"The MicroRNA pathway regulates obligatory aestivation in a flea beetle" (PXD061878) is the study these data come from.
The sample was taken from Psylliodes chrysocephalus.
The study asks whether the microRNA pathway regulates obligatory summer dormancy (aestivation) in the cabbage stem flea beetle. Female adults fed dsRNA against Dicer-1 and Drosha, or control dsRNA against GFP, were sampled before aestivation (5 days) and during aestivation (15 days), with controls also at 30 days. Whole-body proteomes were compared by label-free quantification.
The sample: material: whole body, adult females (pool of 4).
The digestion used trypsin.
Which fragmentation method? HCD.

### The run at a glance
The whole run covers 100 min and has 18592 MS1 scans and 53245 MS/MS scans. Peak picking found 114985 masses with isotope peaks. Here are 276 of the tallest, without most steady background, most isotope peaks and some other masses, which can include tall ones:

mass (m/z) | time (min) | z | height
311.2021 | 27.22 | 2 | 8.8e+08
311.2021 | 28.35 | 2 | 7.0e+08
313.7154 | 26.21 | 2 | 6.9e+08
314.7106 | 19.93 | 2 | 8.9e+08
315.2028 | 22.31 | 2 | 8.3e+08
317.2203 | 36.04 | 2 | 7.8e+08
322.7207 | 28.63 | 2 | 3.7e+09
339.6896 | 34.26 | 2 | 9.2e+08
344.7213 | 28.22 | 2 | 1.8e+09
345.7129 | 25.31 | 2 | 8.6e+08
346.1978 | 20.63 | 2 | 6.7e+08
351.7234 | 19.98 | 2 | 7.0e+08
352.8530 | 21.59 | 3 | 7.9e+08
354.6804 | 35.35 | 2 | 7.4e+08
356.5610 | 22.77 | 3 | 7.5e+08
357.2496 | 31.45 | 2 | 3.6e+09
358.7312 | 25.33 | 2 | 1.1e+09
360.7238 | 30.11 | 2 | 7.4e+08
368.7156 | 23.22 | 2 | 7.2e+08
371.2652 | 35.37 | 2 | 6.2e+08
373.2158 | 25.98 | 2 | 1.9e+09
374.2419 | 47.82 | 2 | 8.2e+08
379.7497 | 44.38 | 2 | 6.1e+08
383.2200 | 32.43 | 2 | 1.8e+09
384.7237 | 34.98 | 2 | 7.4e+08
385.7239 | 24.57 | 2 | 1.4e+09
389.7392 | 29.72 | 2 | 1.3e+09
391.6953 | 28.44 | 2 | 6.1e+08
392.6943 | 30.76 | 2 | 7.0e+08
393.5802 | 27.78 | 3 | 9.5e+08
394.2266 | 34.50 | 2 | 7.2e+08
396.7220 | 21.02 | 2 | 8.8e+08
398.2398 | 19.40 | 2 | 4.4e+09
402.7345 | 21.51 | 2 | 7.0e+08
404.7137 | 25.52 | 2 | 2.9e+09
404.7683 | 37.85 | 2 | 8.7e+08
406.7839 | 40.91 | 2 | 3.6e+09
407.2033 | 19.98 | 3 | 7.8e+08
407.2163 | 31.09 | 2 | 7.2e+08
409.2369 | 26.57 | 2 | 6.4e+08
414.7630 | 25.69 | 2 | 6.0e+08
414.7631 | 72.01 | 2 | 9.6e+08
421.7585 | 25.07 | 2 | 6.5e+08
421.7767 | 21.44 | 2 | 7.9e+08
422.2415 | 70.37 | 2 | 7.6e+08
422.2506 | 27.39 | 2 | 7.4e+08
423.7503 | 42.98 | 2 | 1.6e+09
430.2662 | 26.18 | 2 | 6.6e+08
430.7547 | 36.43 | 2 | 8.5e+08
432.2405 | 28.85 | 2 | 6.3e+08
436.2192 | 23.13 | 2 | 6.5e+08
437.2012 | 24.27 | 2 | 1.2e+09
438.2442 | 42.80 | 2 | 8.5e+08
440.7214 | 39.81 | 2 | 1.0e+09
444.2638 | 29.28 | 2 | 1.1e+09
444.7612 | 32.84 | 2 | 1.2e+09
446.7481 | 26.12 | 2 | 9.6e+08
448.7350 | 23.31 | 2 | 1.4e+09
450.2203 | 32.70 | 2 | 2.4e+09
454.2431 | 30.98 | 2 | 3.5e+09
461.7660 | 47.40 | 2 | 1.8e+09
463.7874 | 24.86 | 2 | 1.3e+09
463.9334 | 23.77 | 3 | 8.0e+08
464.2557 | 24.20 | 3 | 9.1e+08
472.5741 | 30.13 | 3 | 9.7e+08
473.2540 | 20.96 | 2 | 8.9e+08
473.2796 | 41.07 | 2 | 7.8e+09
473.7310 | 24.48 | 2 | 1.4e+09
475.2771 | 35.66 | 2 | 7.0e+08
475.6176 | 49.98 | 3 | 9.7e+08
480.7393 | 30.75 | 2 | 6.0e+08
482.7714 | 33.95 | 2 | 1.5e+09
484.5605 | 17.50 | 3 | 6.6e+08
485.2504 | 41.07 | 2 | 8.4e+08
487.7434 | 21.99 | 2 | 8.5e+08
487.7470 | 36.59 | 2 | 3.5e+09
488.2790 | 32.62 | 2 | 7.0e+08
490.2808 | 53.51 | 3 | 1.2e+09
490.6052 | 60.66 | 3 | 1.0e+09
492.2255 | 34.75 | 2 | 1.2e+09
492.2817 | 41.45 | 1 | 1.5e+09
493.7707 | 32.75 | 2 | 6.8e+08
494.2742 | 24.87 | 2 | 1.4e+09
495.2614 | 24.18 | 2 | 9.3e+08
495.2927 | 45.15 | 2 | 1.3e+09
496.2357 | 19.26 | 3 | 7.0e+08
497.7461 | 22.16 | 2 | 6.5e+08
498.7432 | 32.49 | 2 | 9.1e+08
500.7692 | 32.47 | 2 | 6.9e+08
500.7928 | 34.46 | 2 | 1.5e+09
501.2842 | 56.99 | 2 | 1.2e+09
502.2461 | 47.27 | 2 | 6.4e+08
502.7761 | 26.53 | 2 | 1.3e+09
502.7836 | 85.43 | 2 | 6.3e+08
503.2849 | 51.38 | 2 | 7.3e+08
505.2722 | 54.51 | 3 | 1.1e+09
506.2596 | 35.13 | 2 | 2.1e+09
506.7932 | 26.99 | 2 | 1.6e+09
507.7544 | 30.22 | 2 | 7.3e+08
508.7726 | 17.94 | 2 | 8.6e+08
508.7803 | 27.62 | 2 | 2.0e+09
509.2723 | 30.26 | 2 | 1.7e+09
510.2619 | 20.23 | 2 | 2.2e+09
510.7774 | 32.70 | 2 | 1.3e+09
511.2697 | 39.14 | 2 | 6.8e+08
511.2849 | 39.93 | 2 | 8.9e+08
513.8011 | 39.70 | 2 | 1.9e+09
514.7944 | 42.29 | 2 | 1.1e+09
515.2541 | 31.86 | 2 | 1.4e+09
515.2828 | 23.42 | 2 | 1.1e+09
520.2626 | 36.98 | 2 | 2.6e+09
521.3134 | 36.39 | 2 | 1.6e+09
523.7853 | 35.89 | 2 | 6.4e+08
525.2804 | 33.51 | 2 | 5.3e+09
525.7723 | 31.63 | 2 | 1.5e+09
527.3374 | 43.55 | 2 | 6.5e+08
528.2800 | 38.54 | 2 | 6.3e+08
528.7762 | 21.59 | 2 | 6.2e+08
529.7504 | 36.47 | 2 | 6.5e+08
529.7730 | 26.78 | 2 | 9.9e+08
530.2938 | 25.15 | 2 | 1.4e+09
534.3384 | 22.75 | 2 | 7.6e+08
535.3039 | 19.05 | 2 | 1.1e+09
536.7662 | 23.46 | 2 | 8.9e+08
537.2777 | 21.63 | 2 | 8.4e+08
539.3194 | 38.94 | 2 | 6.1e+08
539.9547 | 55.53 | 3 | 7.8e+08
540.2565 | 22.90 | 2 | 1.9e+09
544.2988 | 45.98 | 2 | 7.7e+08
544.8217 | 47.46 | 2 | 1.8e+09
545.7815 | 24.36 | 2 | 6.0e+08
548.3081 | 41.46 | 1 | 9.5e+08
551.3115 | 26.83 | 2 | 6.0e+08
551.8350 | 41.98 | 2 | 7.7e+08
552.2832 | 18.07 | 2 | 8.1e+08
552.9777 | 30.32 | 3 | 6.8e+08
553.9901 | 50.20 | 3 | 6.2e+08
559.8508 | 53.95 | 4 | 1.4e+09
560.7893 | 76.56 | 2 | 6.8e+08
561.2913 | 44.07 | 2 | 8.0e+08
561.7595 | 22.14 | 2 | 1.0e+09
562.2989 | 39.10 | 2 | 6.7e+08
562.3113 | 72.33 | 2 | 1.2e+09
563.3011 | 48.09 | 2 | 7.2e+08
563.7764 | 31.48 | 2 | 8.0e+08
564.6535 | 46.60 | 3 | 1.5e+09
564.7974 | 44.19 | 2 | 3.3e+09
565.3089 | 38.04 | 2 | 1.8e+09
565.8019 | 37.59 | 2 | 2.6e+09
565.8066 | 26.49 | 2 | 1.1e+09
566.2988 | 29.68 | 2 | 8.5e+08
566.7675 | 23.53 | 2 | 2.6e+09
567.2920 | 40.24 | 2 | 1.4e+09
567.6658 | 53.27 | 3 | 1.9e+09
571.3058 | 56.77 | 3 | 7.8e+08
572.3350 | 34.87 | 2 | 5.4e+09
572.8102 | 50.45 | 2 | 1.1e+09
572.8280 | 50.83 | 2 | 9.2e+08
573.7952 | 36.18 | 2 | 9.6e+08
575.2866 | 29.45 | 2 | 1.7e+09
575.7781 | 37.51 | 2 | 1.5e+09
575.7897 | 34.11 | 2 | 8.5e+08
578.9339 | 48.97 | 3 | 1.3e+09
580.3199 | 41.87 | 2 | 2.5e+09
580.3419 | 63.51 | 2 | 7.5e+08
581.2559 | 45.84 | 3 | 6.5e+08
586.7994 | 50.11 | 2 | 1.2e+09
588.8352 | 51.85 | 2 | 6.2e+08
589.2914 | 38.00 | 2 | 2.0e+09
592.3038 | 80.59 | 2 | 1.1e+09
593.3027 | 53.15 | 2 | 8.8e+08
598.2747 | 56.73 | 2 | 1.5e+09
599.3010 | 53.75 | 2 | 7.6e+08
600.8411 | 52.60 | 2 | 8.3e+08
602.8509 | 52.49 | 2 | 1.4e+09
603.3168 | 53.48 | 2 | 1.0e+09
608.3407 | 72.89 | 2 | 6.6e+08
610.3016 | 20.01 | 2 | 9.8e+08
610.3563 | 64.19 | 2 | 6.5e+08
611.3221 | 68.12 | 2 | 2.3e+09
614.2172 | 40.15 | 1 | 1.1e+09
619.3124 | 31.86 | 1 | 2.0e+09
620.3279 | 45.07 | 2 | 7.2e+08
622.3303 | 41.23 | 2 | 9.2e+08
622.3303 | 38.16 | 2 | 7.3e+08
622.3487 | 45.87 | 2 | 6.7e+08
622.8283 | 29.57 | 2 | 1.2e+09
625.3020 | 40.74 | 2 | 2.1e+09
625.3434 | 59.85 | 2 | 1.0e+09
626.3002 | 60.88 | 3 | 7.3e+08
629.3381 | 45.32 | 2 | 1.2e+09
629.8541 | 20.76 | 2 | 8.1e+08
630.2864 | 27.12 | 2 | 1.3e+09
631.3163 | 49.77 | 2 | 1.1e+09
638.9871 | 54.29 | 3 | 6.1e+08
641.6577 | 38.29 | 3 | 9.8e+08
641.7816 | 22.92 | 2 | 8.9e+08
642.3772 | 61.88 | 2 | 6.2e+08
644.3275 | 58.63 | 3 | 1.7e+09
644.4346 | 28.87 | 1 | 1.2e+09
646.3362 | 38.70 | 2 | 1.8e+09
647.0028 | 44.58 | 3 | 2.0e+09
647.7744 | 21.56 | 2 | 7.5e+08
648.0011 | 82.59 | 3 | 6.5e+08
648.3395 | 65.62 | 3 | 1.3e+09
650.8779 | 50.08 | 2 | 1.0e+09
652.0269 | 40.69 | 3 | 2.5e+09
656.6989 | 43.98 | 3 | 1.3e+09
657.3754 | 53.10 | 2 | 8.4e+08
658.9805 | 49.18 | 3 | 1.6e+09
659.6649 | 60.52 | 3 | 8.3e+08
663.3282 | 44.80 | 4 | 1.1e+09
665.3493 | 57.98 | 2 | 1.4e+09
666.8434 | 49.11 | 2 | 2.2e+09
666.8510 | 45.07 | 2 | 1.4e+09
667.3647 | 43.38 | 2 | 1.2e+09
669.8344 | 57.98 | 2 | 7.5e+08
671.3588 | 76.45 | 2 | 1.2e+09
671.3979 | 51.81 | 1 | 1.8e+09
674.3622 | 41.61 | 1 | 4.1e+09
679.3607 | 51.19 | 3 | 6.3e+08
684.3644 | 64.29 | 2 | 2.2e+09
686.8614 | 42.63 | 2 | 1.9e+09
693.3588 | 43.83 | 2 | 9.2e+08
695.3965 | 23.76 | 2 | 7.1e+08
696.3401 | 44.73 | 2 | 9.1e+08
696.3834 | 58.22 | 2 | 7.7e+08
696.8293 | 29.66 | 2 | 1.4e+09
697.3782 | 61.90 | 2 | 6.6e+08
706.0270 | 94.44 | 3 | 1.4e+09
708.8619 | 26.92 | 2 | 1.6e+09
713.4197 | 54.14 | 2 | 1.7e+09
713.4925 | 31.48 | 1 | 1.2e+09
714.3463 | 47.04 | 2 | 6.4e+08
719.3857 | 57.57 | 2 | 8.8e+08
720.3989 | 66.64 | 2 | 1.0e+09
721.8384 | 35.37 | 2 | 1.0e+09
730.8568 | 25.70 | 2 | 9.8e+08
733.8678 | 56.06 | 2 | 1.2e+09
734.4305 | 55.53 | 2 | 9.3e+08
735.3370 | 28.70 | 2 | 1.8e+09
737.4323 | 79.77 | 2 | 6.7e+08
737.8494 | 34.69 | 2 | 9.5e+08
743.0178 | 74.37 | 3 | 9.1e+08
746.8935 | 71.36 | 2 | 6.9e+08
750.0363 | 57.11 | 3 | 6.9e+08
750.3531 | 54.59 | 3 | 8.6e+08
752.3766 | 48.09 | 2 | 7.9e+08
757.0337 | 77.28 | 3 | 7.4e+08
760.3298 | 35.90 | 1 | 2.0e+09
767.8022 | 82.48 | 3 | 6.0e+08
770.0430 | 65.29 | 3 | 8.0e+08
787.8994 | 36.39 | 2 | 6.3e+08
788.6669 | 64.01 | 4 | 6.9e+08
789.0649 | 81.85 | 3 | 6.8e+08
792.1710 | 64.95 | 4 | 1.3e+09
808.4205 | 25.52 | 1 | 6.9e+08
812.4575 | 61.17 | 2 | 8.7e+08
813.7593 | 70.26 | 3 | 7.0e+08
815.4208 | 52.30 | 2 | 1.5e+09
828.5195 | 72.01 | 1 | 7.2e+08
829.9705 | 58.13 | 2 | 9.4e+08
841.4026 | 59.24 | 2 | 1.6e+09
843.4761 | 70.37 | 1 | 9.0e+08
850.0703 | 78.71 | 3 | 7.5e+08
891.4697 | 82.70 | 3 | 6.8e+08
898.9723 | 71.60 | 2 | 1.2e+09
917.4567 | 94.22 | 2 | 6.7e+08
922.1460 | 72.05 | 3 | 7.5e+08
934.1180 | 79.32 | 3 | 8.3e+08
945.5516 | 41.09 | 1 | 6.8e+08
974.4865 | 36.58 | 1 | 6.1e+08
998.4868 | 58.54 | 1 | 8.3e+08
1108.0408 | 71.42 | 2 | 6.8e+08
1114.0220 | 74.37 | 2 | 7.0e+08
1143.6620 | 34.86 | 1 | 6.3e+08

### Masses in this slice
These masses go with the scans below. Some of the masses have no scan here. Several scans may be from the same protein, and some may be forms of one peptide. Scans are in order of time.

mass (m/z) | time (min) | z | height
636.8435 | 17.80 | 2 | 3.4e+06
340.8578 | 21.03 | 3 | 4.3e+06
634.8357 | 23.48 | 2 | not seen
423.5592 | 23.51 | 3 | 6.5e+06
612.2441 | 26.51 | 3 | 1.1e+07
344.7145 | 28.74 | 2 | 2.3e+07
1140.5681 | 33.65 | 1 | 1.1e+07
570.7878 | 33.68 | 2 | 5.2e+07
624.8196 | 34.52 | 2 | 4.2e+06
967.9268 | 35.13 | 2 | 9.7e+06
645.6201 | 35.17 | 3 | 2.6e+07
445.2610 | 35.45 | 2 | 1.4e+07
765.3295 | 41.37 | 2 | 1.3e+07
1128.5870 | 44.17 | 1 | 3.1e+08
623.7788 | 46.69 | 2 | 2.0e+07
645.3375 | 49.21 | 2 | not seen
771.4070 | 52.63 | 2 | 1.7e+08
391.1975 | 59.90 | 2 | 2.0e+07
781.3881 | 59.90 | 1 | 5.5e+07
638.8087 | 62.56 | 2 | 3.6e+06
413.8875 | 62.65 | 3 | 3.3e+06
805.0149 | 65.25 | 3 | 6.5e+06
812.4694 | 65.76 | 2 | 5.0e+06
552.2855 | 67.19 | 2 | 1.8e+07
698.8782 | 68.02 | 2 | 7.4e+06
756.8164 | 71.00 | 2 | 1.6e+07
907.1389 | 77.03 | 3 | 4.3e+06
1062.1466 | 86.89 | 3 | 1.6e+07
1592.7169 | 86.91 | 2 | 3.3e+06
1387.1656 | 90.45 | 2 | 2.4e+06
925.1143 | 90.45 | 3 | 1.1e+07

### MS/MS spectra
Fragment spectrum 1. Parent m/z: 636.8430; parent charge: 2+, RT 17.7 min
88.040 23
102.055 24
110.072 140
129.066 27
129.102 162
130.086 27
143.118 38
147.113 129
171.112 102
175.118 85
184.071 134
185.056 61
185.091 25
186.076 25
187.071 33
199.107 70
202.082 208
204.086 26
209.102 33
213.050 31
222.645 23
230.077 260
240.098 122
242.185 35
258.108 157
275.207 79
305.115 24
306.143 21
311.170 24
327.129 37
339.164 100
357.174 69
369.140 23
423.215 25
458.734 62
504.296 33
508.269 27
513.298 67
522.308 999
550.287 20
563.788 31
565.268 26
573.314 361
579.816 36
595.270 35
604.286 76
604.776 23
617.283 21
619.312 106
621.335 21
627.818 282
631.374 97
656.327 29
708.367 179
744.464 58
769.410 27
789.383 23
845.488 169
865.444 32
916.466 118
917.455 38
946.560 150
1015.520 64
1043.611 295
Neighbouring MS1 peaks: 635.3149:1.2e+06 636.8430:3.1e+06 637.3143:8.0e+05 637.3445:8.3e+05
Likeliest peptide: NDPTTINELKK, probability 95%
Peaks accounted for: D immonium (88.040), E immonium (102.055), y1-H2O (129.102), y1-NH3 (130.086), y1 (147.113), int(PT-CO) (171.112), int(PT) (199.107), a2 (202.082), b2-NH3 (213.050), b2 (230.077), int(LK) (242.185), y2 (275.207), b3 (327.129), y9-H2O++ (513.298), y9++ (522.308), b10++ (563.788), y10++ (579.816), y5 (631.374), int(PTTINE) (656.327), y6 (744.464), y8 (946.560), y9 (1043.611)
Apparently also in the isolation window: EQVAHSAFVER/2 at m/z 636.82, with y1 (175.118), b2 (258.108), b3 (357.174), y5 (621.335), y6 (708.367), y8 (916.466)

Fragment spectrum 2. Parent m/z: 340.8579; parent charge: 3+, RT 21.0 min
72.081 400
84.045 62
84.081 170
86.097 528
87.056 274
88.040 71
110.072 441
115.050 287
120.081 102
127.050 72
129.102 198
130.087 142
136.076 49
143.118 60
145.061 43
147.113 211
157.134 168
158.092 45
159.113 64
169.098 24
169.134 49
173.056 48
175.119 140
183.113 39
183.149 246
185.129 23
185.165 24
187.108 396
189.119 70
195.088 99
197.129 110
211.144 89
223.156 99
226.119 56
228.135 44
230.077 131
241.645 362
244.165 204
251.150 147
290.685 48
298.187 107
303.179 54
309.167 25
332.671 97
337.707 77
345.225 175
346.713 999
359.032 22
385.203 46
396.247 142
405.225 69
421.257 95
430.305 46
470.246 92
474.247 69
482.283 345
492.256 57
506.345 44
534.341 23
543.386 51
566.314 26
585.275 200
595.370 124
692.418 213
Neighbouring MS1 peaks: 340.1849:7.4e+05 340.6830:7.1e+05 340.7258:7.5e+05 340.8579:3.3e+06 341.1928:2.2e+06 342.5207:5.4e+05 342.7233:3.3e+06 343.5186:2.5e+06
Likeliest peptide: GGDVPLHGLR, probability 99%
Peaks accounted for: V immonium (72.081), L/I immonium (86.097), a2 (87.056), D immonium (88.040), H immonium (110.072), b2 (115.050), int(GD-CO) (145.061), y1-NH3 (158.092), int(VP-CO) (169.134), int(GD) (173.056), y1 (175.119), int(PL-CO) (183.149), int(HG) (195.088), int(VP) (197.129), int(PL) (211.144), int(LH-CO) (223.156), b3 (230.077), y4++ (241.645), int(LH) (251.150), y5++ (298.187), y3 (345.225), y6++ (346.713), y7++ (396.247), int(PLHG) (405.225), int(LHGL) (421.257), y4 (482.283), y5 (595.370), y6 (692.418)

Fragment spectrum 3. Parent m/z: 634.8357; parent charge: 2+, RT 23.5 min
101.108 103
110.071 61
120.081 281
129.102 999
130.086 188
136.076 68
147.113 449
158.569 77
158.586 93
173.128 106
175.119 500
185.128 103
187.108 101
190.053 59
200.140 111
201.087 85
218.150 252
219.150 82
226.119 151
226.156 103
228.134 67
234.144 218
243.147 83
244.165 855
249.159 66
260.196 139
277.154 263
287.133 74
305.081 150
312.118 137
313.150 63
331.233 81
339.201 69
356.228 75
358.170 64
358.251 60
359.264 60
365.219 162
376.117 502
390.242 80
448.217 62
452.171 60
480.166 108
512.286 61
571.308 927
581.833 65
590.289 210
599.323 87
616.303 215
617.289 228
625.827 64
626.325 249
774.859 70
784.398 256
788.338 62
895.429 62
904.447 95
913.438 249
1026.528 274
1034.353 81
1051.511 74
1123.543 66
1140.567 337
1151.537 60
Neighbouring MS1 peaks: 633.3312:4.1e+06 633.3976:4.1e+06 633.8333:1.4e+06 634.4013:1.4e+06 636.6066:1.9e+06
Likeliest peptide: KNLEGQSFFAK, probability 99%
Peaks accounted for: a1 (101.108), F immonium (120.081), y1-H2O (129.102), y1-NH3 (130.086), y1 (147.113), y2-H2O (200.140), y2 (218.150), b2-NH3 (226.119), b2 (243.147), b3-NH3 (339.201), b3 (356.228), y3 (365.219), y8-H2O++ (448.217), y4 (512.286), y5 (599.323), prec-H2O++ (625.827), prec-NH3++ (626.325), y7 (784.398), y8-H2O (895.429), b8 (904.447), y8 (913.438), y9 (1026.528), b9 (1051.511), y10-NH3 (1123.543), y10 (1140.567)

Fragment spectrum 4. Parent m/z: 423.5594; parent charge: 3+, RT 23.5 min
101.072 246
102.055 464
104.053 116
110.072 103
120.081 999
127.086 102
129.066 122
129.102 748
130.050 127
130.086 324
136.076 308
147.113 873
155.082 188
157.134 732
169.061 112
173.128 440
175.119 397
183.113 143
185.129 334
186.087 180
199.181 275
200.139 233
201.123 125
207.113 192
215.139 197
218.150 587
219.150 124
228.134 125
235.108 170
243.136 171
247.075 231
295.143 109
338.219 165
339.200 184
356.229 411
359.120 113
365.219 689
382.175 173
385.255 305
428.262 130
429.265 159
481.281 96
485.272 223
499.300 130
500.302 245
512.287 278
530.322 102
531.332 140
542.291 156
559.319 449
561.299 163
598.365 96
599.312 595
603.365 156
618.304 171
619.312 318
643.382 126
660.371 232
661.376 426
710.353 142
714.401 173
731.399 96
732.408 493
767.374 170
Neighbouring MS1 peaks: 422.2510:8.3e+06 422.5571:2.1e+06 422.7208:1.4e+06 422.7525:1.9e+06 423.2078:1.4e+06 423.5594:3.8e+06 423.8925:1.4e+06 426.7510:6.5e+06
The same neutral mass as scan 3, in a different charge state and at about the same time. The peaks in common include that scan's b3, y1, y2, y3, y4 and y5.
Likeliest peptide: KNLEGQSFFAK, probability 99%
Peaks accounted for: Q immonium (101.072), E immonium (102.055), F immonium (120.081), y1-H2O (129.102), y1-NH3 (130.086), y1 (147.113), y3++ (183.113), y2-H2O (200.139), y2-NH3 (201.123), y2 (218.150), b4++ (243.136), b3-H2O (338.219), b3-NH3 (339.200), b3 (356.229), y3 (365.219), int(SFF) (382.175), b4 (485.272), y4 (512.287), b5 (542.291), y5 (599.312), y6-NH3 (710.353), y7-NH3 (767.374)

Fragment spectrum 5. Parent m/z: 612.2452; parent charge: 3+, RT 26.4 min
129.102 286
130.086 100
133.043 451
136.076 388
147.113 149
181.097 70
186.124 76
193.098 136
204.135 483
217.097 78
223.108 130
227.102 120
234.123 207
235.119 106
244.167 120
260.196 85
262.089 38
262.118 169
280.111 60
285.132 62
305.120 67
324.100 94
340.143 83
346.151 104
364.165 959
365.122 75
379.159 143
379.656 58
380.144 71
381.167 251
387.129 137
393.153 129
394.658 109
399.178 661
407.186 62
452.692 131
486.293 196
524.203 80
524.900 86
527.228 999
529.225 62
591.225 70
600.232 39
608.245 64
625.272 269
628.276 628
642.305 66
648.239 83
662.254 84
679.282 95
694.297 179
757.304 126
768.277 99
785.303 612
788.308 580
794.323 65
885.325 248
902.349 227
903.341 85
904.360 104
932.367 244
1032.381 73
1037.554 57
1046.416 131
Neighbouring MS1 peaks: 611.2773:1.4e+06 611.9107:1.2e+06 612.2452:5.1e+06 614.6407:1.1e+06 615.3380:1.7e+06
Likeliest peptide: NFHPEC(+57.02)FNC(+57.02)TYC(+57.02)GK via the M+1 peak, probability 99%
Peaks accounted for: y1-H2O (129.102), y1-NH3 (130.086), C(cam) immonium (133.043), Y immonium (136.076), y1 (147.113), y2-H2O (186.124), y2 (204.135), int(PE) (227.102), a2 (234.123), int(HP) (235.119), b2 (262.118), int(FH) (285.132), int(YC(+57.02)) (324.100), y3 (364.165), b3-H2O (381.167), b6++ (393.153), y6++ (394.658), b3 (399.178), y4 (527.228), b5-NH3 (608.245), b5 (625.272), y5 (628.276), a6 (757.304), b6-NH3 (768.277), b6 (785.303), y6 (788.308), y7-NH3 (885.325), y7 (902.349), b7 (932.367), b8 (1046.416)

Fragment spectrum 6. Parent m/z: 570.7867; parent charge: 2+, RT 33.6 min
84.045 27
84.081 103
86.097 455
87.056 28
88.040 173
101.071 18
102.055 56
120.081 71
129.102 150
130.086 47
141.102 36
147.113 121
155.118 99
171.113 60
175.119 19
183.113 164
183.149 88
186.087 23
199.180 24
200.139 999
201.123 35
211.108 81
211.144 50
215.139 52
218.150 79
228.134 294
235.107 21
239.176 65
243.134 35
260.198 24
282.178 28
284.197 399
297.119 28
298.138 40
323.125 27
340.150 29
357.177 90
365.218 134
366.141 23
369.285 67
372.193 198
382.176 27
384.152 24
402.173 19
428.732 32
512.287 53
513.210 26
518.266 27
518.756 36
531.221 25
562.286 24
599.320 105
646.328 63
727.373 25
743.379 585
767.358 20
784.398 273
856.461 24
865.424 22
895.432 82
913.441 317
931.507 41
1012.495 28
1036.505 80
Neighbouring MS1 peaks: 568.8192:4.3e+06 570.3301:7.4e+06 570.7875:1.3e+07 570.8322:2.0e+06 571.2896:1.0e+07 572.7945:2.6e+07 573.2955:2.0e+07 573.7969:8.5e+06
Relative to scan 4, the neutral mass is about 128.10 Da lighter. Shared peaks include that scan's y1, y2, y3, y4 and y5. Shifted by that mass: scan 4's b3 to 228.134 (b2 here), b4 to 357.177 (b3 here).
Likeliest peptide: NLEGQSFFAK, probability 99%
Peaks accounted for: E-H2O immonium (84.045), K-NH3 immonium (84.081), L/I immonium (86.097), a1 (87.056), Q immonium (101.071), E immonium (102.055), F immonium (120.081), y1-H2O (129.102), y1-NH3 (130.086), y1 (147.113), int(GQ) (186.087), a2 (200.139), y2-NH3 (201.123), b2-NH3 (211.108), int(LE-CO) (215.139), y2 (218.150), b2 (228.134), int(SF) (235.107), int(LE) (243.134), b3-NH3 (340.150), b3 (357.177), y3 (365.218), int(SFF) (382.176), y4 (512.287), y5 (599.320), y6 (727.373), y7 (784.398), y8-H2O (895.432), y8 (913.441)

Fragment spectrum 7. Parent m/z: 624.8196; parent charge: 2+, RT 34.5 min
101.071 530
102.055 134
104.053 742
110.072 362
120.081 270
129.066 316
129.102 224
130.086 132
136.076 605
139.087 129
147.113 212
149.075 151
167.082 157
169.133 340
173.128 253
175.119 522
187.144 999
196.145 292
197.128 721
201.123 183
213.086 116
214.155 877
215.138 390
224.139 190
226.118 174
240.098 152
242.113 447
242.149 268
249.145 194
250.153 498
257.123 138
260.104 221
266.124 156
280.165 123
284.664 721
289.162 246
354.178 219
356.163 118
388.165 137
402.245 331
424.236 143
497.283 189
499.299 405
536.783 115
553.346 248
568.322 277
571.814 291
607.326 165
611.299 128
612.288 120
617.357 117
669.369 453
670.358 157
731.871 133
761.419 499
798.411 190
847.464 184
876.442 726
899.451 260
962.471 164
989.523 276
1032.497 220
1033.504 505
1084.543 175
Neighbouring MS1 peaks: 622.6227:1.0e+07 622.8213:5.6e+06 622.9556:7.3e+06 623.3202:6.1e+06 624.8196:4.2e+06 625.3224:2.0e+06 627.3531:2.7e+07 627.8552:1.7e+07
Likeliest peptide: ASTLDGSTILDR, probability 85%
Peaks accounted for: y1 (175.119), b3-H2O (242.113), y10-H2O++ (536.783), y5 (617.357), y7 (761.419), y8 (876.442), y9 (989.523)

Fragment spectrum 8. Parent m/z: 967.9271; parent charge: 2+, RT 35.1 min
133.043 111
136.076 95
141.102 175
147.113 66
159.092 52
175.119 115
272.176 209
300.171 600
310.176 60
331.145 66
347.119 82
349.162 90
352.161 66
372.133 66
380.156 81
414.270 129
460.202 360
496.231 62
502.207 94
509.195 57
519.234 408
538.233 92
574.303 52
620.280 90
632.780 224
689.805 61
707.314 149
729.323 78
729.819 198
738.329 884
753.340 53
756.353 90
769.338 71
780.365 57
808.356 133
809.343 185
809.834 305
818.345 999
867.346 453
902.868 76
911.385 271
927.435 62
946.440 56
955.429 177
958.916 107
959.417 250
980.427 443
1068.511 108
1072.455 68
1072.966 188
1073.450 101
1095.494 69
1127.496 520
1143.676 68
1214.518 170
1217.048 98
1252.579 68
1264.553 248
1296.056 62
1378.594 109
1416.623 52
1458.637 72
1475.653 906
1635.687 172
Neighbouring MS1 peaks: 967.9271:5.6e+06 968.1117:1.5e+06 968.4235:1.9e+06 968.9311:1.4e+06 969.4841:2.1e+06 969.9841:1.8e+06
Likeliest peptide: IWC(+57.02)PNHFIC(+57.02)STPSC(+57.02)R, probability 99%
Peaks accounted for: C(cam) immonium (133.043), W immonium (159.092), y1 (175.119), a2 (272.176), b2 (300.171), int(WC(+57.02)) (347.119), int(PNH) (349.162), int(C(+57.02)PN) (372.133), b3 (460.202), int(PNHF) (496.231), y4-NH3 (502.207), int(C(+57.02)PNH) (509.195), y4 (519.234), y5 (620.280), y10++ (632.780), y11++ (689.805), y6 (707.314), y12-H2O++ (729.323), y12-NH3++ (729.819), y12++ (738.329), a6 (780.365), b6 (808.356), y13-H2O++ (809.343), y13-NH3++ (809.834), y13++ (818.345), y7 (867.346), y14-NH3++ (902.868), y14++ (911.385), a7 (927.435), b7 (955.429), prec-H2O++ (958.916), prec-NH3++ (959.417), y8 (980.427), b8 (1068.511), y9 (1127.496), y10 (1264.553), y11 (1378.594), b11 (1416.623), y12-NH3 (1458.637), y12 (1475.653), y13 (1635.687)

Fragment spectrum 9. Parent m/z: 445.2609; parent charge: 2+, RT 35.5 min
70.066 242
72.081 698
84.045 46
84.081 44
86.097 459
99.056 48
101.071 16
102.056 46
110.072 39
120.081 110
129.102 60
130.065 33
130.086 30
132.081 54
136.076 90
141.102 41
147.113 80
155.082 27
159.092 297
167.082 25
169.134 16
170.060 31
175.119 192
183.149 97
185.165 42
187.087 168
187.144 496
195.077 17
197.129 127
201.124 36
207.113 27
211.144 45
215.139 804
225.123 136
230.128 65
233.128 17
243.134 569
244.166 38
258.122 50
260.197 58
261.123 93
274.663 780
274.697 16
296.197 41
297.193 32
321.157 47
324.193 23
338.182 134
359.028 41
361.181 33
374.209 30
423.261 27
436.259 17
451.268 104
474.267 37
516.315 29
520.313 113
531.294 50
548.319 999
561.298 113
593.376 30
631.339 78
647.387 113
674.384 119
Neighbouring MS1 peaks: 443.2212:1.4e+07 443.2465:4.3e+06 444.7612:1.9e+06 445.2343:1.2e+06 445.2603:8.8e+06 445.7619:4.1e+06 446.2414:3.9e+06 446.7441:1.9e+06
Likeliest peptide: ELVPIYR, probability 99%
Peaks accounted for: P immonium (70.066), V immonium (72.081), E-H2O immonium (84.045), L/I immonium (86.097), a1 (102.056), Y immonium (136.076), int(VP-CO) (169.134), y1 (175.119), int(PI-CO) (183.149), int(VP) (197.129), int(PI) (211.144), a2 (215.139), b2-H2O (225.123), b2 (243.134), y4++ (274.663), y2-NH3 (321.157), y2 (338.182), int(PIY) (374.209), prec-H2O++ (436.259), y3 (451.268), y4-NH3 (531.294), y4 (548.319), y5 (647.387)

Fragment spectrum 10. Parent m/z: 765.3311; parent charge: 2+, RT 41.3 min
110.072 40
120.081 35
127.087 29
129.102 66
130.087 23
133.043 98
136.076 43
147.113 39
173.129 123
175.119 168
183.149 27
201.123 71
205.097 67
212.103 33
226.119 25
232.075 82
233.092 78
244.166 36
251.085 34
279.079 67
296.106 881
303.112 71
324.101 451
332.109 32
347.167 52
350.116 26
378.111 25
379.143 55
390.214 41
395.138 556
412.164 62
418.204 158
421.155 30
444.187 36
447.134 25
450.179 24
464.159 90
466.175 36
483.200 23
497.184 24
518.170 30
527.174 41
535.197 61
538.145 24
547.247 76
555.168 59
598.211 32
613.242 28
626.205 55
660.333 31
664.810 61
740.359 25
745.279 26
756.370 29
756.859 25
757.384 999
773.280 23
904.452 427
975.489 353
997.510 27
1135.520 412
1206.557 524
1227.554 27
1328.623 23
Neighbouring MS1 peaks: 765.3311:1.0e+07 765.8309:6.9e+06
Likeliest peptide: C(+57.02)YAC(+57.02)AFPIEAGDR, probability 99%
Peaks accounted for: F immonium (120.081), a1 (133.043), Y immonium (136.076), y1 (175.119), int(AC(+57.02)) (232.075), a2 (296.106), int(AC(+57.02)A) (303.112), b2 (324.101), y3 (347.167), int(C(+57.02)AF) (379.143), b3 (395.138), y4 (418.204), int(AC(+57.02)AF) (450.179), int(YAC(+57.02)A) (466.175), a4 (527.174), y5 (547.247), b4 (555.168), a5 (598.211), b5 (626.205), y6 (660.333), y7-NH3 (740.359), a6 (745.279), y7 (757.384), b6 (773.280), y8 (904.452), y9 (975.489), y10 (1135.520), y11 (1206.557)

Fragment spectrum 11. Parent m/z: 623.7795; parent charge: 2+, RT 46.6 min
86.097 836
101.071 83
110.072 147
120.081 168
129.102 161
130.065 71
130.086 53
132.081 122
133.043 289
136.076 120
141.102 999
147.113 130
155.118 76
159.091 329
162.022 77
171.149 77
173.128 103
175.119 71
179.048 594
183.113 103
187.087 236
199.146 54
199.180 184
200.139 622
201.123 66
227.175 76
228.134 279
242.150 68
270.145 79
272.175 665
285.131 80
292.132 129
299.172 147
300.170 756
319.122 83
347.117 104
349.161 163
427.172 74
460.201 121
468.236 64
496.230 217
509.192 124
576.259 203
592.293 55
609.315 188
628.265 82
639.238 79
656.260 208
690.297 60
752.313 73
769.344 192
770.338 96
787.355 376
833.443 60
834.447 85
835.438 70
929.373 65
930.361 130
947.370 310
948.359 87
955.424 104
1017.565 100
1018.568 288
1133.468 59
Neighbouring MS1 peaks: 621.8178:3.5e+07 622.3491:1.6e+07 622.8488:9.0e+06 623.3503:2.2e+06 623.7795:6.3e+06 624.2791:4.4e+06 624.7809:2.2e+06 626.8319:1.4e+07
Compared with scan 8, this peptide measures about 688.30 Da lighter. The peaks in common include scan 8's b2, b3 and b7. Moved by the same mass: that scan's y7 to 179.048 (y1 here), y8 to 292.132 (y2 here), y10 to 576.259 (y4 here), y11 to 690.297 (y5 here), y12 to 787.355 (y6 here).
Likeliest peptide: IWC(+57.02)PNHFIC(+57.02), probability 99%
Peaks accounted for: L/I immonium (86.097), H immonium (110.072), F immonium (120.081), C(cam) immonium (133.043), W immonium (159.091), y1 (179.048), a2 (272.175), y2 (292.132), b2 (300.170), int(WC(+57.02)-CO) (319.122), int(WC(+57.02)) (347.117), int(PNH) (349.161), b3 (460.201), int(PNHF) (496.230), int(C(+57.02)PNH) (509.192), y4 (576.259), int(PNHFI) (609.315), y5 (690.297), y6 (787.355), y7-NH3 (930.361), b7 (955.424), y8 (1133.468)

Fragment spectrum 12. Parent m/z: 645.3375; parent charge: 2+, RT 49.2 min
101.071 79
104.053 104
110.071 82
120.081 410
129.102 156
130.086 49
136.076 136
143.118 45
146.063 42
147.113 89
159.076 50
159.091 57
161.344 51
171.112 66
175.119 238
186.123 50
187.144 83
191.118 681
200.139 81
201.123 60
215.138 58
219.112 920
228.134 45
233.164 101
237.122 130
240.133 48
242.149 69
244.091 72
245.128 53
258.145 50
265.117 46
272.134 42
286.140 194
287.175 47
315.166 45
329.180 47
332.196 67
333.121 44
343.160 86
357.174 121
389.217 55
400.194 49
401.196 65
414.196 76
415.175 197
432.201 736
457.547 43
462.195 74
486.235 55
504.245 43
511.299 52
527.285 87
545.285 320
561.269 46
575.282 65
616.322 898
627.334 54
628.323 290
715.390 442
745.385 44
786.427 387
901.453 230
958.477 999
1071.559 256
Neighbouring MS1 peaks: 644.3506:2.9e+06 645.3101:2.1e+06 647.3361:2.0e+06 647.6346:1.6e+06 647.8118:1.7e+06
Likeliest peptide: AFIGDAVALPC(+57.02)R, probability 99%
Peaks accounted for: F immonium (120.081), int(IG-CO) (143.118), int(IG) (171.112), y1 (175.119), a2 (191.118), b2 (219.112), int(AVA) (242.149), int(GDA) (244.091), int(IGD) (286.140), b3 (332.196), int(GDAV) (343.160), int(IGDA) (357.174), b4 (389.217), y3-NH3 (415.175), y3 (432.201), b5-H2O (486.235), b5 (504.245), y4 (545.285), b6 (575.282), y5 (616.322), y6 (715.390), b8 (745.385), y7 (786.427), y8 (901.453), y9 (958.477), y10 (1071.559)

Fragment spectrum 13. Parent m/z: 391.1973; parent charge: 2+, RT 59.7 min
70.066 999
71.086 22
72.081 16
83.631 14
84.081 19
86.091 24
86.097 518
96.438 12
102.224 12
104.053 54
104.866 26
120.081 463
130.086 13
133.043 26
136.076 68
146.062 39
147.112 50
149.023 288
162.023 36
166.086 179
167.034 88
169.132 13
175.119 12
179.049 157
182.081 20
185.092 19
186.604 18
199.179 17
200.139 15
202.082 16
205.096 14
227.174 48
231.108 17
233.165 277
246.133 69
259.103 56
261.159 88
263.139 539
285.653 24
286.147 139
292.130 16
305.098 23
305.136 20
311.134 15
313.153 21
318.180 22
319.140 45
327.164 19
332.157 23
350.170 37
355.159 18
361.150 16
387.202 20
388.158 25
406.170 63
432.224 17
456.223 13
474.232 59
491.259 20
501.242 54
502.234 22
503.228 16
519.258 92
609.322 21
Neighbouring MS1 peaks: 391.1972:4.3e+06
Likeliest peptide: LFGNSPF, probability 90%
Peaks accounted for: P immonium (70.066), L/I immonium (86.097), F immonium (120.081), y1 (166.086), int(SP) (185.092), int(NS) (202.082), int(FG) (205.096), a2 (233.165), int(GNS) (259.103), b2 (261.159), y2 (263.139), b3 (318.180), int(FGN) (319.140), y3-H2O (332.157), y3 (350.170), int(FGNS) (406.170), b4 (432.224), a5 (491.259), b5-H2O (501.242), b5-NH3 (502.234), y5-H2O (503.228), b5 (519.258)

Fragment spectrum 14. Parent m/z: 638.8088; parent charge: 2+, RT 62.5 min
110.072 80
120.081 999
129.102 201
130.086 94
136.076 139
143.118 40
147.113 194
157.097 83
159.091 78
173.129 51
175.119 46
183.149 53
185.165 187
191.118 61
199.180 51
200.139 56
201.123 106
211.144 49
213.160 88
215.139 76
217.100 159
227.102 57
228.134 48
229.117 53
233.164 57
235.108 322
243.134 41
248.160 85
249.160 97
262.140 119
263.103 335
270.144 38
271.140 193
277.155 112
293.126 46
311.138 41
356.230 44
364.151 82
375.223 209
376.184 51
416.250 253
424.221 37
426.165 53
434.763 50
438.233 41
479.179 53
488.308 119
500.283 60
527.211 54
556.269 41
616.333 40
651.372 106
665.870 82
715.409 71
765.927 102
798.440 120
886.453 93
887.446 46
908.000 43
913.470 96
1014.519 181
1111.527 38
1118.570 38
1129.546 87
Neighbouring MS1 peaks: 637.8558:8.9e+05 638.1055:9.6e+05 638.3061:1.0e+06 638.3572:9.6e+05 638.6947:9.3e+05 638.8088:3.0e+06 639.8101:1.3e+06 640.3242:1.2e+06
Likeliest peptide: FDTDFYILDK, probability 99%
Peaks accounted for: F immonium (120.081), y1-H2O (129.102), y1-NH3 (130.086), Y immonium (136.076), y1 (147.113), int(LD-CO) (201.123), int(LD) (229.117), a2 (235.108), int(YI-CO) (249.160), y2 (262.140), b2 (263.103), int(YI) (277.155), int(FY) (311.138), b3 (364.151), y3 (375.223), int(FYI) (424.221), int(DFY) (426.165), b4 (479.179), y4 (488.308), int(TDFY) (527.211), y9-H2O++ (556.269), y5 (651.372), y6 (798.440), y7 (913.470), y8 (1014.519), y9-H2O (1111.527), y9 (1129.546)

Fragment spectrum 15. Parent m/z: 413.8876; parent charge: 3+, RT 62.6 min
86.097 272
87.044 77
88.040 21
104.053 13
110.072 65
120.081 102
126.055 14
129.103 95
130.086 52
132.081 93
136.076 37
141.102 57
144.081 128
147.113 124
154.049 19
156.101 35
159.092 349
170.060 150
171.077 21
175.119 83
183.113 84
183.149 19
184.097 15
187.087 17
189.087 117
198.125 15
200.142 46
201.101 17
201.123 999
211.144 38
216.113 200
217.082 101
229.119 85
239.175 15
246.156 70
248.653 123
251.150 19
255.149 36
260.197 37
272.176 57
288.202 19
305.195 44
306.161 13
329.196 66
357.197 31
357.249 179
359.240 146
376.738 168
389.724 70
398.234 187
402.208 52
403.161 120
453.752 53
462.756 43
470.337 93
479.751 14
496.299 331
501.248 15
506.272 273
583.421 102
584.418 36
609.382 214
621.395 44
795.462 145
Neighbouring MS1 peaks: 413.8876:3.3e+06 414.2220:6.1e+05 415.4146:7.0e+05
Likeliest peptide: DLSEWLHLAR, probability 99%
Peaks accounted for: L/I immonium (86.097), a1 (88.040), H immonium (110.072), W immonium (159.092), y1 (175.119), int(SE-CO) (189.087), a2 (201.123), int(SE) (217.082), b2 (229.119), y2 (246.156), y4++ (248.653), int(LH) (251.150), y5++ (305.195), y3 (359.240), y6-NH3++ (389.724), y6++ (398.234), int(SEW) (403.161), y7-H2O++ (453.752), y7++ (462.756), y4 (496.299), y8++ (506.272), y5 (609.382), y6 (795.462)

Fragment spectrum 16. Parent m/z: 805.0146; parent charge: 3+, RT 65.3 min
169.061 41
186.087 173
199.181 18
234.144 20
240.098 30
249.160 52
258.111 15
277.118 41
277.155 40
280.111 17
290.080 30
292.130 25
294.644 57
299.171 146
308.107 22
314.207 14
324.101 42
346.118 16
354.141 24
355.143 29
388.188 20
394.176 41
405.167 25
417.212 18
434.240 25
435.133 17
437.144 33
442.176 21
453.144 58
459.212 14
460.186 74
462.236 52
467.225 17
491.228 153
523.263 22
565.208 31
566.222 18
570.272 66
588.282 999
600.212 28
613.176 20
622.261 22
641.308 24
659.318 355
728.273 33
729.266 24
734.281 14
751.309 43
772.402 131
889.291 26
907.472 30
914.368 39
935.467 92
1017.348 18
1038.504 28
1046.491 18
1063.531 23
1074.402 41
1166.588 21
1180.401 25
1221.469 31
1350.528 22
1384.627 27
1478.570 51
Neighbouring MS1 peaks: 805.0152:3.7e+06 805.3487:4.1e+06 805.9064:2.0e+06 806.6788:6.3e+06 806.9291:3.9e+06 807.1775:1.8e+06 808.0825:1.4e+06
Likeliest peptide: GQLYC(+57.02)EYC(+57.02)FEQYLAPPC(+57.02)SK, probability 99%
Peaks accounted for: b2-NH3 (169.061), b2 (186.087), y2 (234.144), int(EQ-H2O) (240.098), int(LY-CO) (249.160), int(EQ) (258.111), int(FE) (277.118), int(LY) (277.155), int(C(+57.02)F-CO) (280.111), int(C(+57.02)E) (290.080), int(QY) (292.130), y5++ (294.644), b3 (299.171), int(C(+57.02)F) (308.107), int(YC(+57.02)) (324.101), int(PPC(+57.02)) (355.143), y3 (394.176), a4 (434.240), int(YC(+57.02)E-H2O) (435.133), int(PPC(+57.02)S) (442.176), int(YC(+57.02)E) (453.144), b4 (462.236), y4 (491.228), y9-H2O++ (523.263), int(C(+57.02)FEQ) (565.208), y5-H2O (570.272), y5 (588.282), int(EYC(+57.02)F) (600.212), int(C(+57.02)EYC(+57.02)) (613.176), b5 (622.261), y6-H2O (641.308), y6 (659.318), b6-NH3 (734.281), b6 (751.309), y7 (772.402), b7 (914.368), y8 (935.467), y9-NH3 (1046.491), y9 (1063.531), b8 (1074.402), b9 (1221.469), b11 (1478.570)

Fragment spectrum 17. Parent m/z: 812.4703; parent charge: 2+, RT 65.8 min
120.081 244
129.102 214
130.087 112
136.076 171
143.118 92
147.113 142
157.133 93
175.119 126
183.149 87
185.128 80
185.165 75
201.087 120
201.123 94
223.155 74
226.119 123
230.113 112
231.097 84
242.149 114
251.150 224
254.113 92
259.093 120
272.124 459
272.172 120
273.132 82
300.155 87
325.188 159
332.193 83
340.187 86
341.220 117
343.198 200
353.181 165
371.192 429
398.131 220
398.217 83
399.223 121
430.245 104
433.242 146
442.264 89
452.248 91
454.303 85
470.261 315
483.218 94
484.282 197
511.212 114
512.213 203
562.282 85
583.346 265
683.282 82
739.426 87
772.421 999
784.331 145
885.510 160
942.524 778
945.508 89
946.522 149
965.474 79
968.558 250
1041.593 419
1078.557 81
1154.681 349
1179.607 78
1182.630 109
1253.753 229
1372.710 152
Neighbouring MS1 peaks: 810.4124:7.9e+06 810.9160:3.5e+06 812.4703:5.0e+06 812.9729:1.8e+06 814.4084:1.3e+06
Likeliest peptide: EAAVVLVGIPLETGQK, probability 99%
Peaks accounted for: y1-H2O (129.102), y1-NH3 (130.087), y1 (147.113), b2 (201.087), int(ET) (231.097), int(AAV) (242.149), b3-H2O (254.113), b3 (272.124), y3 (332.193), int(PLE) (340.187), int(AAVV) (341.220), a4 (343.198), b4-H2O (353.181), b4 (371.192), y4 (433.242), a5 (442.264), b5-H2O (452.248), b5 (470.261), y5 (562.282), b6 (583.346), y7 (772.421), y8 (885.510), y9 (942.524), y10 (1041.593), y11 (1154.681), y12 (1253.753)

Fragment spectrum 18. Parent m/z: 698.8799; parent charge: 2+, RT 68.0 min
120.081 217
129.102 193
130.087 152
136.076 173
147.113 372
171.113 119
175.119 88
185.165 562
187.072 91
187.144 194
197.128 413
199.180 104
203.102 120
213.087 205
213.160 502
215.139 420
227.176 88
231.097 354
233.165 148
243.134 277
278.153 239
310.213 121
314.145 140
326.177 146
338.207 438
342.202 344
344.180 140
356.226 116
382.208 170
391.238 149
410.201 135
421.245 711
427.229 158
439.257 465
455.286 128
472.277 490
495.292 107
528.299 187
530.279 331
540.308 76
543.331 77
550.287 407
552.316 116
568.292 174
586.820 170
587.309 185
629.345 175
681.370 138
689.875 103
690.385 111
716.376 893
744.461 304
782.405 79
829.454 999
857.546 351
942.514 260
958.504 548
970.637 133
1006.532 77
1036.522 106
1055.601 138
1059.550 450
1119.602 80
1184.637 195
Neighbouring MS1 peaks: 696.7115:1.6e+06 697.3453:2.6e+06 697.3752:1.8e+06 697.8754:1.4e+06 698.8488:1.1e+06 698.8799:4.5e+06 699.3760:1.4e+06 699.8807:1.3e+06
Likeliest peptide: (-17.03)-QILTEISTHLMK, probability 99%
Peaks accounted for: y1-H2O (129.102), y1-NH3 (130.087), y1 (147.113), int(LT-CO) (187.144), a2 (197.128), int(IL-CO) (199.180), int(TE-CO) (203.102), int(TE-H2O) (213.087), int(LT) (215.139), int(IL) (227.176), int(TE) (231.097), int(EI) (243.134), y2 (278.153), a3 (310.213), b3 (338.207), int(LTE) (344.180), y3 (391.238), b4-H2O (421.245), b4 (439.257), y4 (528.299), y9++ (530.279), b5-H2O (550.287), b5 (568.292), y10++ (586.820), y5 (629.345), prec-H2O++ (689.875), y6 (716.376), y7 (829.454), y8 (958.504), y9 (1059.550), b10 (1119.602)

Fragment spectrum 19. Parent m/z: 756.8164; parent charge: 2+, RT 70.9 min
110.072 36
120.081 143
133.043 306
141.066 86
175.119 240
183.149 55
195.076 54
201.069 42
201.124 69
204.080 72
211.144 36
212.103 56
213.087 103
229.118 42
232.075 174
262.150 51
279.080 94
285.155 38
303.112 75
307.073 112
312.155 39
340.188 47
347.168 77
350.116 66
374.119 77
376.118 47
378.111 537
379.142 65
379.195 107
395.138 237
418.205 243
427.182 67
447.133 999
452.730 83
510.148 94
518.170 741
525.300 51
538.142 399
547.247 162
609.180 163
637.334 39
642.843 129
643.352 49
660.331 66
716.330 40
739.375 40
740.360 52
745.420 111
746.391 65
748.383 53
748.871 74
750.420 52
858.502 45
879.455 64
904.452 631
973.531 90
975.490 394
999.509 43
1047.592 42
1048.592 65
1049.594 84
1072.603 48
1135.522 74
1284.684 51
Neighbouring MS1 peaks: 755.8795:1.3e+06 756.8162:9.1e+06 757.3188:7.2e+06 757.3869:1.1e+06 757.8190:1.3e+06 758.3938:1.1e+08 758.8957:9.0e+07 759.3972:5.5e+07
Against scan 10, the neutral mass is about 17.03 Da lighter. The peaks in common include that scan's y1, y3, y4, y5, y6, y8, y9 and y10. Moved by the same mass: that scan's b2 to 307.073, b3 to 378.111, b4 to 538.142, b5 to 609.180.
Likeliest peptide: C(+39.99)YAC(+57.02)AFPIEAGDR, probability 75%
Peaks accounted for: F immonium (120.081), C(cam) immonium (133.043), y1 (175.119), int(PI-CO) (183.149), int(AC(+57.02)-CO) (204.080), int(PI) (211.144), int(AC(+57.02)) (232.075), a2 (279.080), int(AC(+57.02)A) (303.112), b2 (307.073), int(PIE) (340.188), y3 (347.168), a3 (350.116), b3 (378.111), int(C(+57.02)AF) (379.142), y7++ (379.195), int(YAC(+57.02)) (395.138), y4 (418.205), y8++ (452.730), a4 (510.148), b4 (538.142), y5 (547.247), b5 (609.180), y6 (660.331), y7-H2O (739.375), y7-NH3 (740.360), y8 (904.452), y9 (975.490), y10 (1135.522)

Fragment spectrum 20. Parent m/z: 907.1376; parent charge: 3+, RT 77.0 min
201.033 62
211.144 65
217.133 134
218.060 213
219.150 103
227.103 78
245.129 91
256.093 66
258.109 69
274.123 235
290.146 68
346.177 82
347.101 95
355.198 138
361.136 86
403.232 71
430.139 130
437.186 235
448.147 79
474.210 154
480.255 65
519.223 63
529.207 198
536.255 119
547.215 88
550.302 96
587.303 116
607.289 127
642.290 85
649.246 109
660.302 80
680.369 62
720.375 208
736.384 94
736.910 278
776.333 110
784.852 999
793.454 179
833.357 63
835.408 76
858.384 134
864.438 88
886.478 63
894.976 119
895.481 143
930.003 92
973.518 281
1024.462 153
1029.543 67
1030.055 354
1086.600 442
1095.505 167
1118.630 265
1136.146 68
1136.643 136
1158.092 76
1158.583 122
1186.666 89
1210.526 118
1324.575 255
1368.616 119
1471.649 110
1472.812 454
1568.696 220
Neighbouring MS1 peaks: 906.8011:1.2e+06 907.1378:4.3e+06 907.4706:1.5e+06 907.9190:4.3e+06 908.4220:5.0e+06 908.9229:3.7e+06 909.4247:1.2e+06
Likeliest peptide: GC(+57.02)ETVIISSADIPEKPDLLSIFASR via the M+1 peak, probability 99%
Peaks accounted for: b2 (218.060), y2-NH3 (245.129), b3 (347.101), int(PEK) (355.198), int(SSAD) (361.136), b4-H2O (430.139), b4 (448.147), y4 (480.255), a5 (519.223), b5-H2O (529.207), b5 (547.215), b6-H2O (642.290), b6 (660.302), y6 (680.369), y13++ (736.910), y7 (793.454), y16++ (886.478), y17++ (930.003), y18++ (973.518), y19++ (1030.055), y20++ (1086.600), y10 (1118.630), y21++ (1136.146), y21++ iso1 (1136.643), y22++ (1186.666), y13 (1472.812)

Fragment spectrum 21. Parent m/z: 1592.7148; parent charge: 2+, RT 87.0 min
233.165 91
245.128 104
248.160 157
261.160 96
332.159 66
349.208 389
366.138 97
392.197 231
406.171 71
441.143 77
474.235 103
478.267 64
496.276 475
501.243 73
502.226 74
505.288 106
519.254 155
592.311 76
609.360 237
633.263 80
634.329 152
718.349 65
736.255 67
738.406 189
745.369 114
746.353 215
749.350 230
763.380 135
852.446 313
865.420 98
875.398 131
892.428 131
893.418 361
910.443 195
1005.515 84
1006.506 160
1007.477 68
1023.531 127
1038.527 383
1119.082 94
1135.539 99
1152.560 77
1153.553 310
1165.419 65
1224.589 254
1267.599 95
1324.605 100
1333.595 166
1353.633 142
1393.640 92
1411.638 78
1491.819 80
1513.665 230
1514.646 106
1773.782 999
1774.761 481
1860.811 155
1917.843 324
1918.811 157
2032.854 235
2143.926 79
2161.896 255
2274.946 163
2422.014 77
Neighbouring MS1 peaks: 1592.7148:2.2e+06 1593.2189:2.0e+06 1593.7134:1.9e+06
Likeliest peptide: LFGNSPFFLEDGSPYC(+57.02)EADWNELFTTK, probability 99%
Peaks accounted for: a2 (233.165), int(PF) (245.128), y2 (248.160), b2 (261.160), int(SPF) (332.159), y3 (349.208), int(PFF) (392.197), int(FGNS) (406.171), y4-H2O (478.267), y4 (496.276), b5-H2O (501.243), b5-NH3 (502.226), b5 (519.254), y5 (609.360), int(PYC(+57.02)EAD) (736.255), y6 (738.406), b7-H2O (745.369), b7-NH3 (746.353), int(PFFLED) (749.350), b7 (763.380), y7 (852.446), b8-H2O (892.428), b8-NH3 (893.418), b8 (910.443), b9-H2O (1005.515), b9-NH3 (1006.506), b9 (1023.531), y8 (1038.527), b10-NH3 (1135.539), b10 (1152.560), y9 (1153.553), y10 (1224.589), b11 (1267.599), b12 (1324.605), y22++ (1333.595), y11 (1353.633), b13-H2O (1393.640), b13 (1411.638), y12 (1513.665), y14 (1773.782), y15 (1860.811), y16 (1917.843), y17 (2032.854), y18 (2161.896)

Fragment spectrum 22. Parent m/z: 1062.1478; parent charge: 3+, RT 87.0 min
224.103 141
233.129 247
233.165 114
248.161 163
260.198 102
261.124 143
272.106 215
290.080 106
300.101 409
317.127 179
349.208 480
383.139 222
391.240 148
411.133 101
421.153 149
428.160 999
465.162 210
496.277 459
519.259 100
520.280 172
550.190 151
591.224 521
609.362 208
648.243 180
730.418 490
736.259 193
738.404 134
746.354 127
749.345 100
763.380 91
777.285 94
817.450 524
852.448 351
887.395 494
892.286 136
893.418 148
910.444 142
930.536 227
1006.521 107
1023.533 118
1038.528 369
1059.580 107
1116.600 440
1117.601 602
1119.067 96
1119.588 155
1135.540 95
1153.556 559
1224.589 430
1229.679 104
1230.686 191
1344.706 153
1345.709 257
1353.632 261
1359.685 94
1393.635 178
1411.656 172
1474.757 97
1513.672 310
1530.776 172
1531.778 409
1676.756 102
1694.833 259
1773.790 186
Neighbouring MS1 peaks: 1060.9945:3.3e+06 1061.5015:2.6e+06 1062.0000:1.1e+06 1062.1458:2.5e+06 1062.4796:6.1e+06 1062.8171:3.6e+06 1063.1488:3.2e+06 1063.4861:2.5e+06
The same neutral mass as scan 21, in a different charge state and at about the same time. Shared peaks include scan 21's y6, y7, y8, y9, y10, y11, y12 and y14.
Likeliest peptide: LFGNSPFFLEDGSPYC(+57.02)EADWNELFTTK, probability 99%
Peaks accounted for: a2 (233.165), y2 (248.161), y3 (349.208), int(PYC(+57.02)) (421.153), y4 (496.277), b5 (519.259), y5 (609.362), int(PYC(+57.02)EAD) (736.259), y6 (738.404), b7-NH3 (746.354), b7 (763.380), y7 (852.448), y14++ (887.395), b8-NH3 (893.418), b8 (910.444), b9 (1023.533), y8 (1038.528), b10-NH3 (1135.540), y9 (1153.556), y10 (1224.589), y11 (1353.632), b13-H2O (1393.635), b13 (1411.656), y12 (1513.672), y14 (1773.790)

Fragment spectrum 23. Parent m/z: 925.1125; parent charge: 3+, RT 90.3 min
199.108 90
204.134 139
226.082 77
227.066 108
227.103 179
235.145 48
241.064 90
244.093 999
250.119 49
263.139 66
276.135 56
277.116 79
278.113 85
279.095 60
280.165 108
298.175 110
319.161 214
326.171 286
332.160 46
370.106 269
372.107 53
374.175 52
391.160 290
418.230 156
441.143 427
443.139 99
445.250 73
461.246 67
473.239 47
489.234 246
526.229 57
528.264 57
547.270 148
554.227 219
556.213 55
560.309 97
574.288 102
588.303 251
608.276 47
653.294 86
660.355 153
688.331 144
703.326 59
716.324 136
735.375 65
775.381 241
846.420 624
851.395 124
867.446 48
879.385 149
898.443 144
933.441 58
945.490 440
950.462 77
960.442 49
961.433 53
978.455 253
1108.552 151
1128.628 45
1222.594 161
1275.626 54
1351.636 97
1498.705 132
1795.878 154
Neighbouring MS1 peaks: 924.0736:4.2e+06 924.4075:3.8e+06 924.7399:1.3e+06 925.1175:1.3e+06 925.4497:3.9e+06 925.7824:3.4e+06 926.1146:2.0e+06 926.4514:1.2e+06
Likeliest peptide: DQFPEVYVPTVFENYVADIEVDGK, probability 99%
Peaks accounted for: int(PT) (199.108), y2 (204.134), b2-H2O (226.082), b2-NH3 (227.066), int(PE) (227.103), int(VY-CO) (235.145), b2 (244.093), int(NY-CO) (250.119), int(VY) (263.139), int(QF) (276.135), int(FE) (277.116), int(NY) (278.113), int(VPT-H2O) (280.165), int(VPT) (298.175), y3 (319.161), int(PEV) (326.171), b3 (391.160), y4 (418.230), int(FPEV) (473.239), int(PEVY) (489.234), y5 (547.270), int(FENY) (554.227), int(PTVFE) (574.288), int(PEVYV) (588.303), y6 (660.355), a6 (688.331), b6 (716.324), y7 (775.381), y8 (846.420), a7 (851.395), b7 (879.385), y16++ (898.443), y9 (945.490), a8 (950.462), b8-H2O (960.442), b8-NH3 (961.433), b8 (978.455), y10 (1108.552), y11 (1222.594), b11 (1275.626), y12 (1351.636), y13 (1498.705), y16 (1795.878)

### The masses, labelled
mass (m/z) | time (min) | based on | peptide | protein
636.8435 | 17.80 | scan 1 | NDPTTINELKK | Ras-like GTP-binding protein Rho1 (A0A9P0CNA3)
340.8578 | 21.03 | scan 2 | GGDVPLHGLR | Uncharacterized protein (A0A9P0D713)
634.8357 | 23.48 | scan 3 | KNLEGQSFFAK | PDZ and LIM domain protein Zasp (A0A9P0CZ39)
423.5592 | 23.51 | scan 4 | KNLEGQSFFAK | PDZ and LIM domain protein Zasp (A0A9P0CZ39)
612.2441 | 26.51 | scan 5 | NFHPEC(+57.02)FNC(+57.02)TYC(+57.02)GK via the M+1 peak | PDZ and LIM domain protein Zasp (A0A9P0CZ39)
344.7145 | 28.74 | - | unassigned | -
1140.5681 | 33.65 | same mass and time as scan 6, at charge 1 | NLEGQSFFAK | PDZ and LIM domain protein Zasp (A0A9P0CZ39)
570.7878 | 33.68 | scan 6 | NLEGQSFFAK | PDZ and LIM domain protein Zasp (A0A9P0CZ39)
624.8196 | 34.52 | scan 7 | ASTLDGSTILDR | COP9 signalosome complex subunit 4 (A0A9P0CWU8)
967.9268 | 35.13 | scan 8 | IWC(+57.02)PNHFIC(+57.02)STPSC(+57.02)R | PDZ and LIM domain protein Zasp (A0A9P0CZ39)
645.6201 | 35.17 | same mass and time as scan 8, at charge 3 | IWC(+57.02)PNHFIC(+57.02)STPSC(+57.02)R | PDZ and LIM domain protein Zasp (A0A9P0CZ39)
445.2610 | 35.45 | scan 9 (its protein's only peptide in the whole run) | ELVPIYR | Pyridoxal kinase (A0A9P0GHY6) (rests on one peptide)
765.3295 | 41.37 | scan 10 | C(+57.02)YAC(+57.02)AFPIEAGDR | PDZ and LIM domain protein Zasp (A0A9P0CZ39)
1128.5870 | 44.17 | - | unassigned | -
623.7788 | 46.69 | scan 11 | IWC(+57.02)PNHFIC(+57.02) | PDZ and LIM domain protein Zasp (A0A9P0CZ39)
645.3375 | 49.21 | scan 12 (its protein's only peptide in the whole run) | AFIGDAVALPC(+57.02)R | Uncharacterized protein (A0A9P0GEU1) (rests on one peptide)
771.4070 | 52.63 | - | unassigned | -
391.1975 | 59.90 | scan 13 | LFGNSPF | PDZ and LIM domain protein Zasp (A0A9P0CZ39)
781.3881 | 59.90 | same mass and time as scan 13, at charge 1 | LFGNSPF | PDZ and LIM domain protein Zasp (A0A9P0CZ39)
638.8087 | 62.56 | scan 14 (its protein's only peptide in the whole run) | FDTDFYILDK | Aspartate--tRNA ligase, cytoplasmic (A0A9P0G6Y5) (rests on one peptide)
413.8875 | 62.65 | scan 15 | DLSEWLHLAR | Uncharacterized protein (A0A9P0D713)
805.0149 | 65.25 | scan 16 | GQLYC(+57.02)EYC(+57.02)FEQYLAPPC(+57.02)SK | PDZ and LIM domain protein Zasp (A0A9P0CZ39)
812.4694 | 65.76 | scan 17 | EAAVVLVGIPLETGQK | COP9 signalosome complex subunit 4 (A0A9P0CWU8)
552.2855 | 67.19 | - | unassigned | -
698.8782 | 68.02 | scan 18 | (-17.03)-QILTEISTHLMK | COP9 signalosome complex subunit 4 (A0A9P0CWU8)
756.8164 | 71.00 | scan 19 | C(+39.99)YAC(+57.02)AFPIEAGDR (uncertain) | PDZ and LIM domain protein Zasp (A0A9P0CZ39), if the peptide is right
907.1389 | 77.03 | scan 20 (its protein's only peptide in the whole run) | GC(+57.02)ETVIISSADIPEKPDLLSIFASR via the M+1 peak | Pyridoxal kinase (A0A9P0GHY6) (rests on one peptide)
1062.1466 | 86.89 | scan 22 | LFGNSPFFLEDGSPYC(+57.02)EADWNELFTTK | PDZ and LIM domain protein Zasp (A0A9P0CZ39)
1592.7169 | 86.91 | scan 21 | LFGNSPFFLEDGSPYC(+57.02)EADWNELFTTK | PDZ and LIM domain protein Zasp (A0A9P0CZ39)
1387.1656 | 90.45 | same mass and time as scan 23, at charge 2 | DQFPEVYVPTVFENYVADIEVDGK | Ras-like GTP-binding protein Rho1 (A0A9P0CNA3)
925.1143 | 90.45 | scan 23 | DQFPEVYVPTVFENYVADIEVDGK | Ras-like GTP-binding protein Rho1 (A0A9P0CNA3)

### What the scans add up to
- Scans 1 and 23: 2 peptides of Ras-like GTP-binding protein Rho1 (PSYICH_LOCUS2290, A0A9P0CNA3). These scans cover residues 43-66 and 138-148 of its 207 residues.
- Scans 2 and 15: 2 peptides of Uncharacterized protein (PSYICH_LOCUS13140, A0A9P0D713). These scans cover residues 1352-1361 and 2003-2012 of its 2405 residues.
- Scans 3, 4, 5, 6, 8, 10, 11, 13, 16, 21 and 22: 9 peptides of PDZ and LIM domain protein Zasp (PSYICH_LOCUS8488, A0A9P0CZ39). These scans cover residues 1389-1403, 1416-1434, 1450-1503 and 1524-1534 of its 1545 residues. Scan 19 may belong here too.
- Scans 7, 17 and 18: 3 peptides of COP9 signalosome complex subunit 4 (PSYICH_LOCUS10394, A0A9P0CWU8). These scans cover residues 67-78, 125-140 and 294-305 of its 409 residues.
- Scans 9 and 20: 2 peptides of Pyridoxal kinase (PSYICH_LOCUS14788, A0A9P0GHY6). These scans cover residues 12-18 and 60-84 of its 182 residues.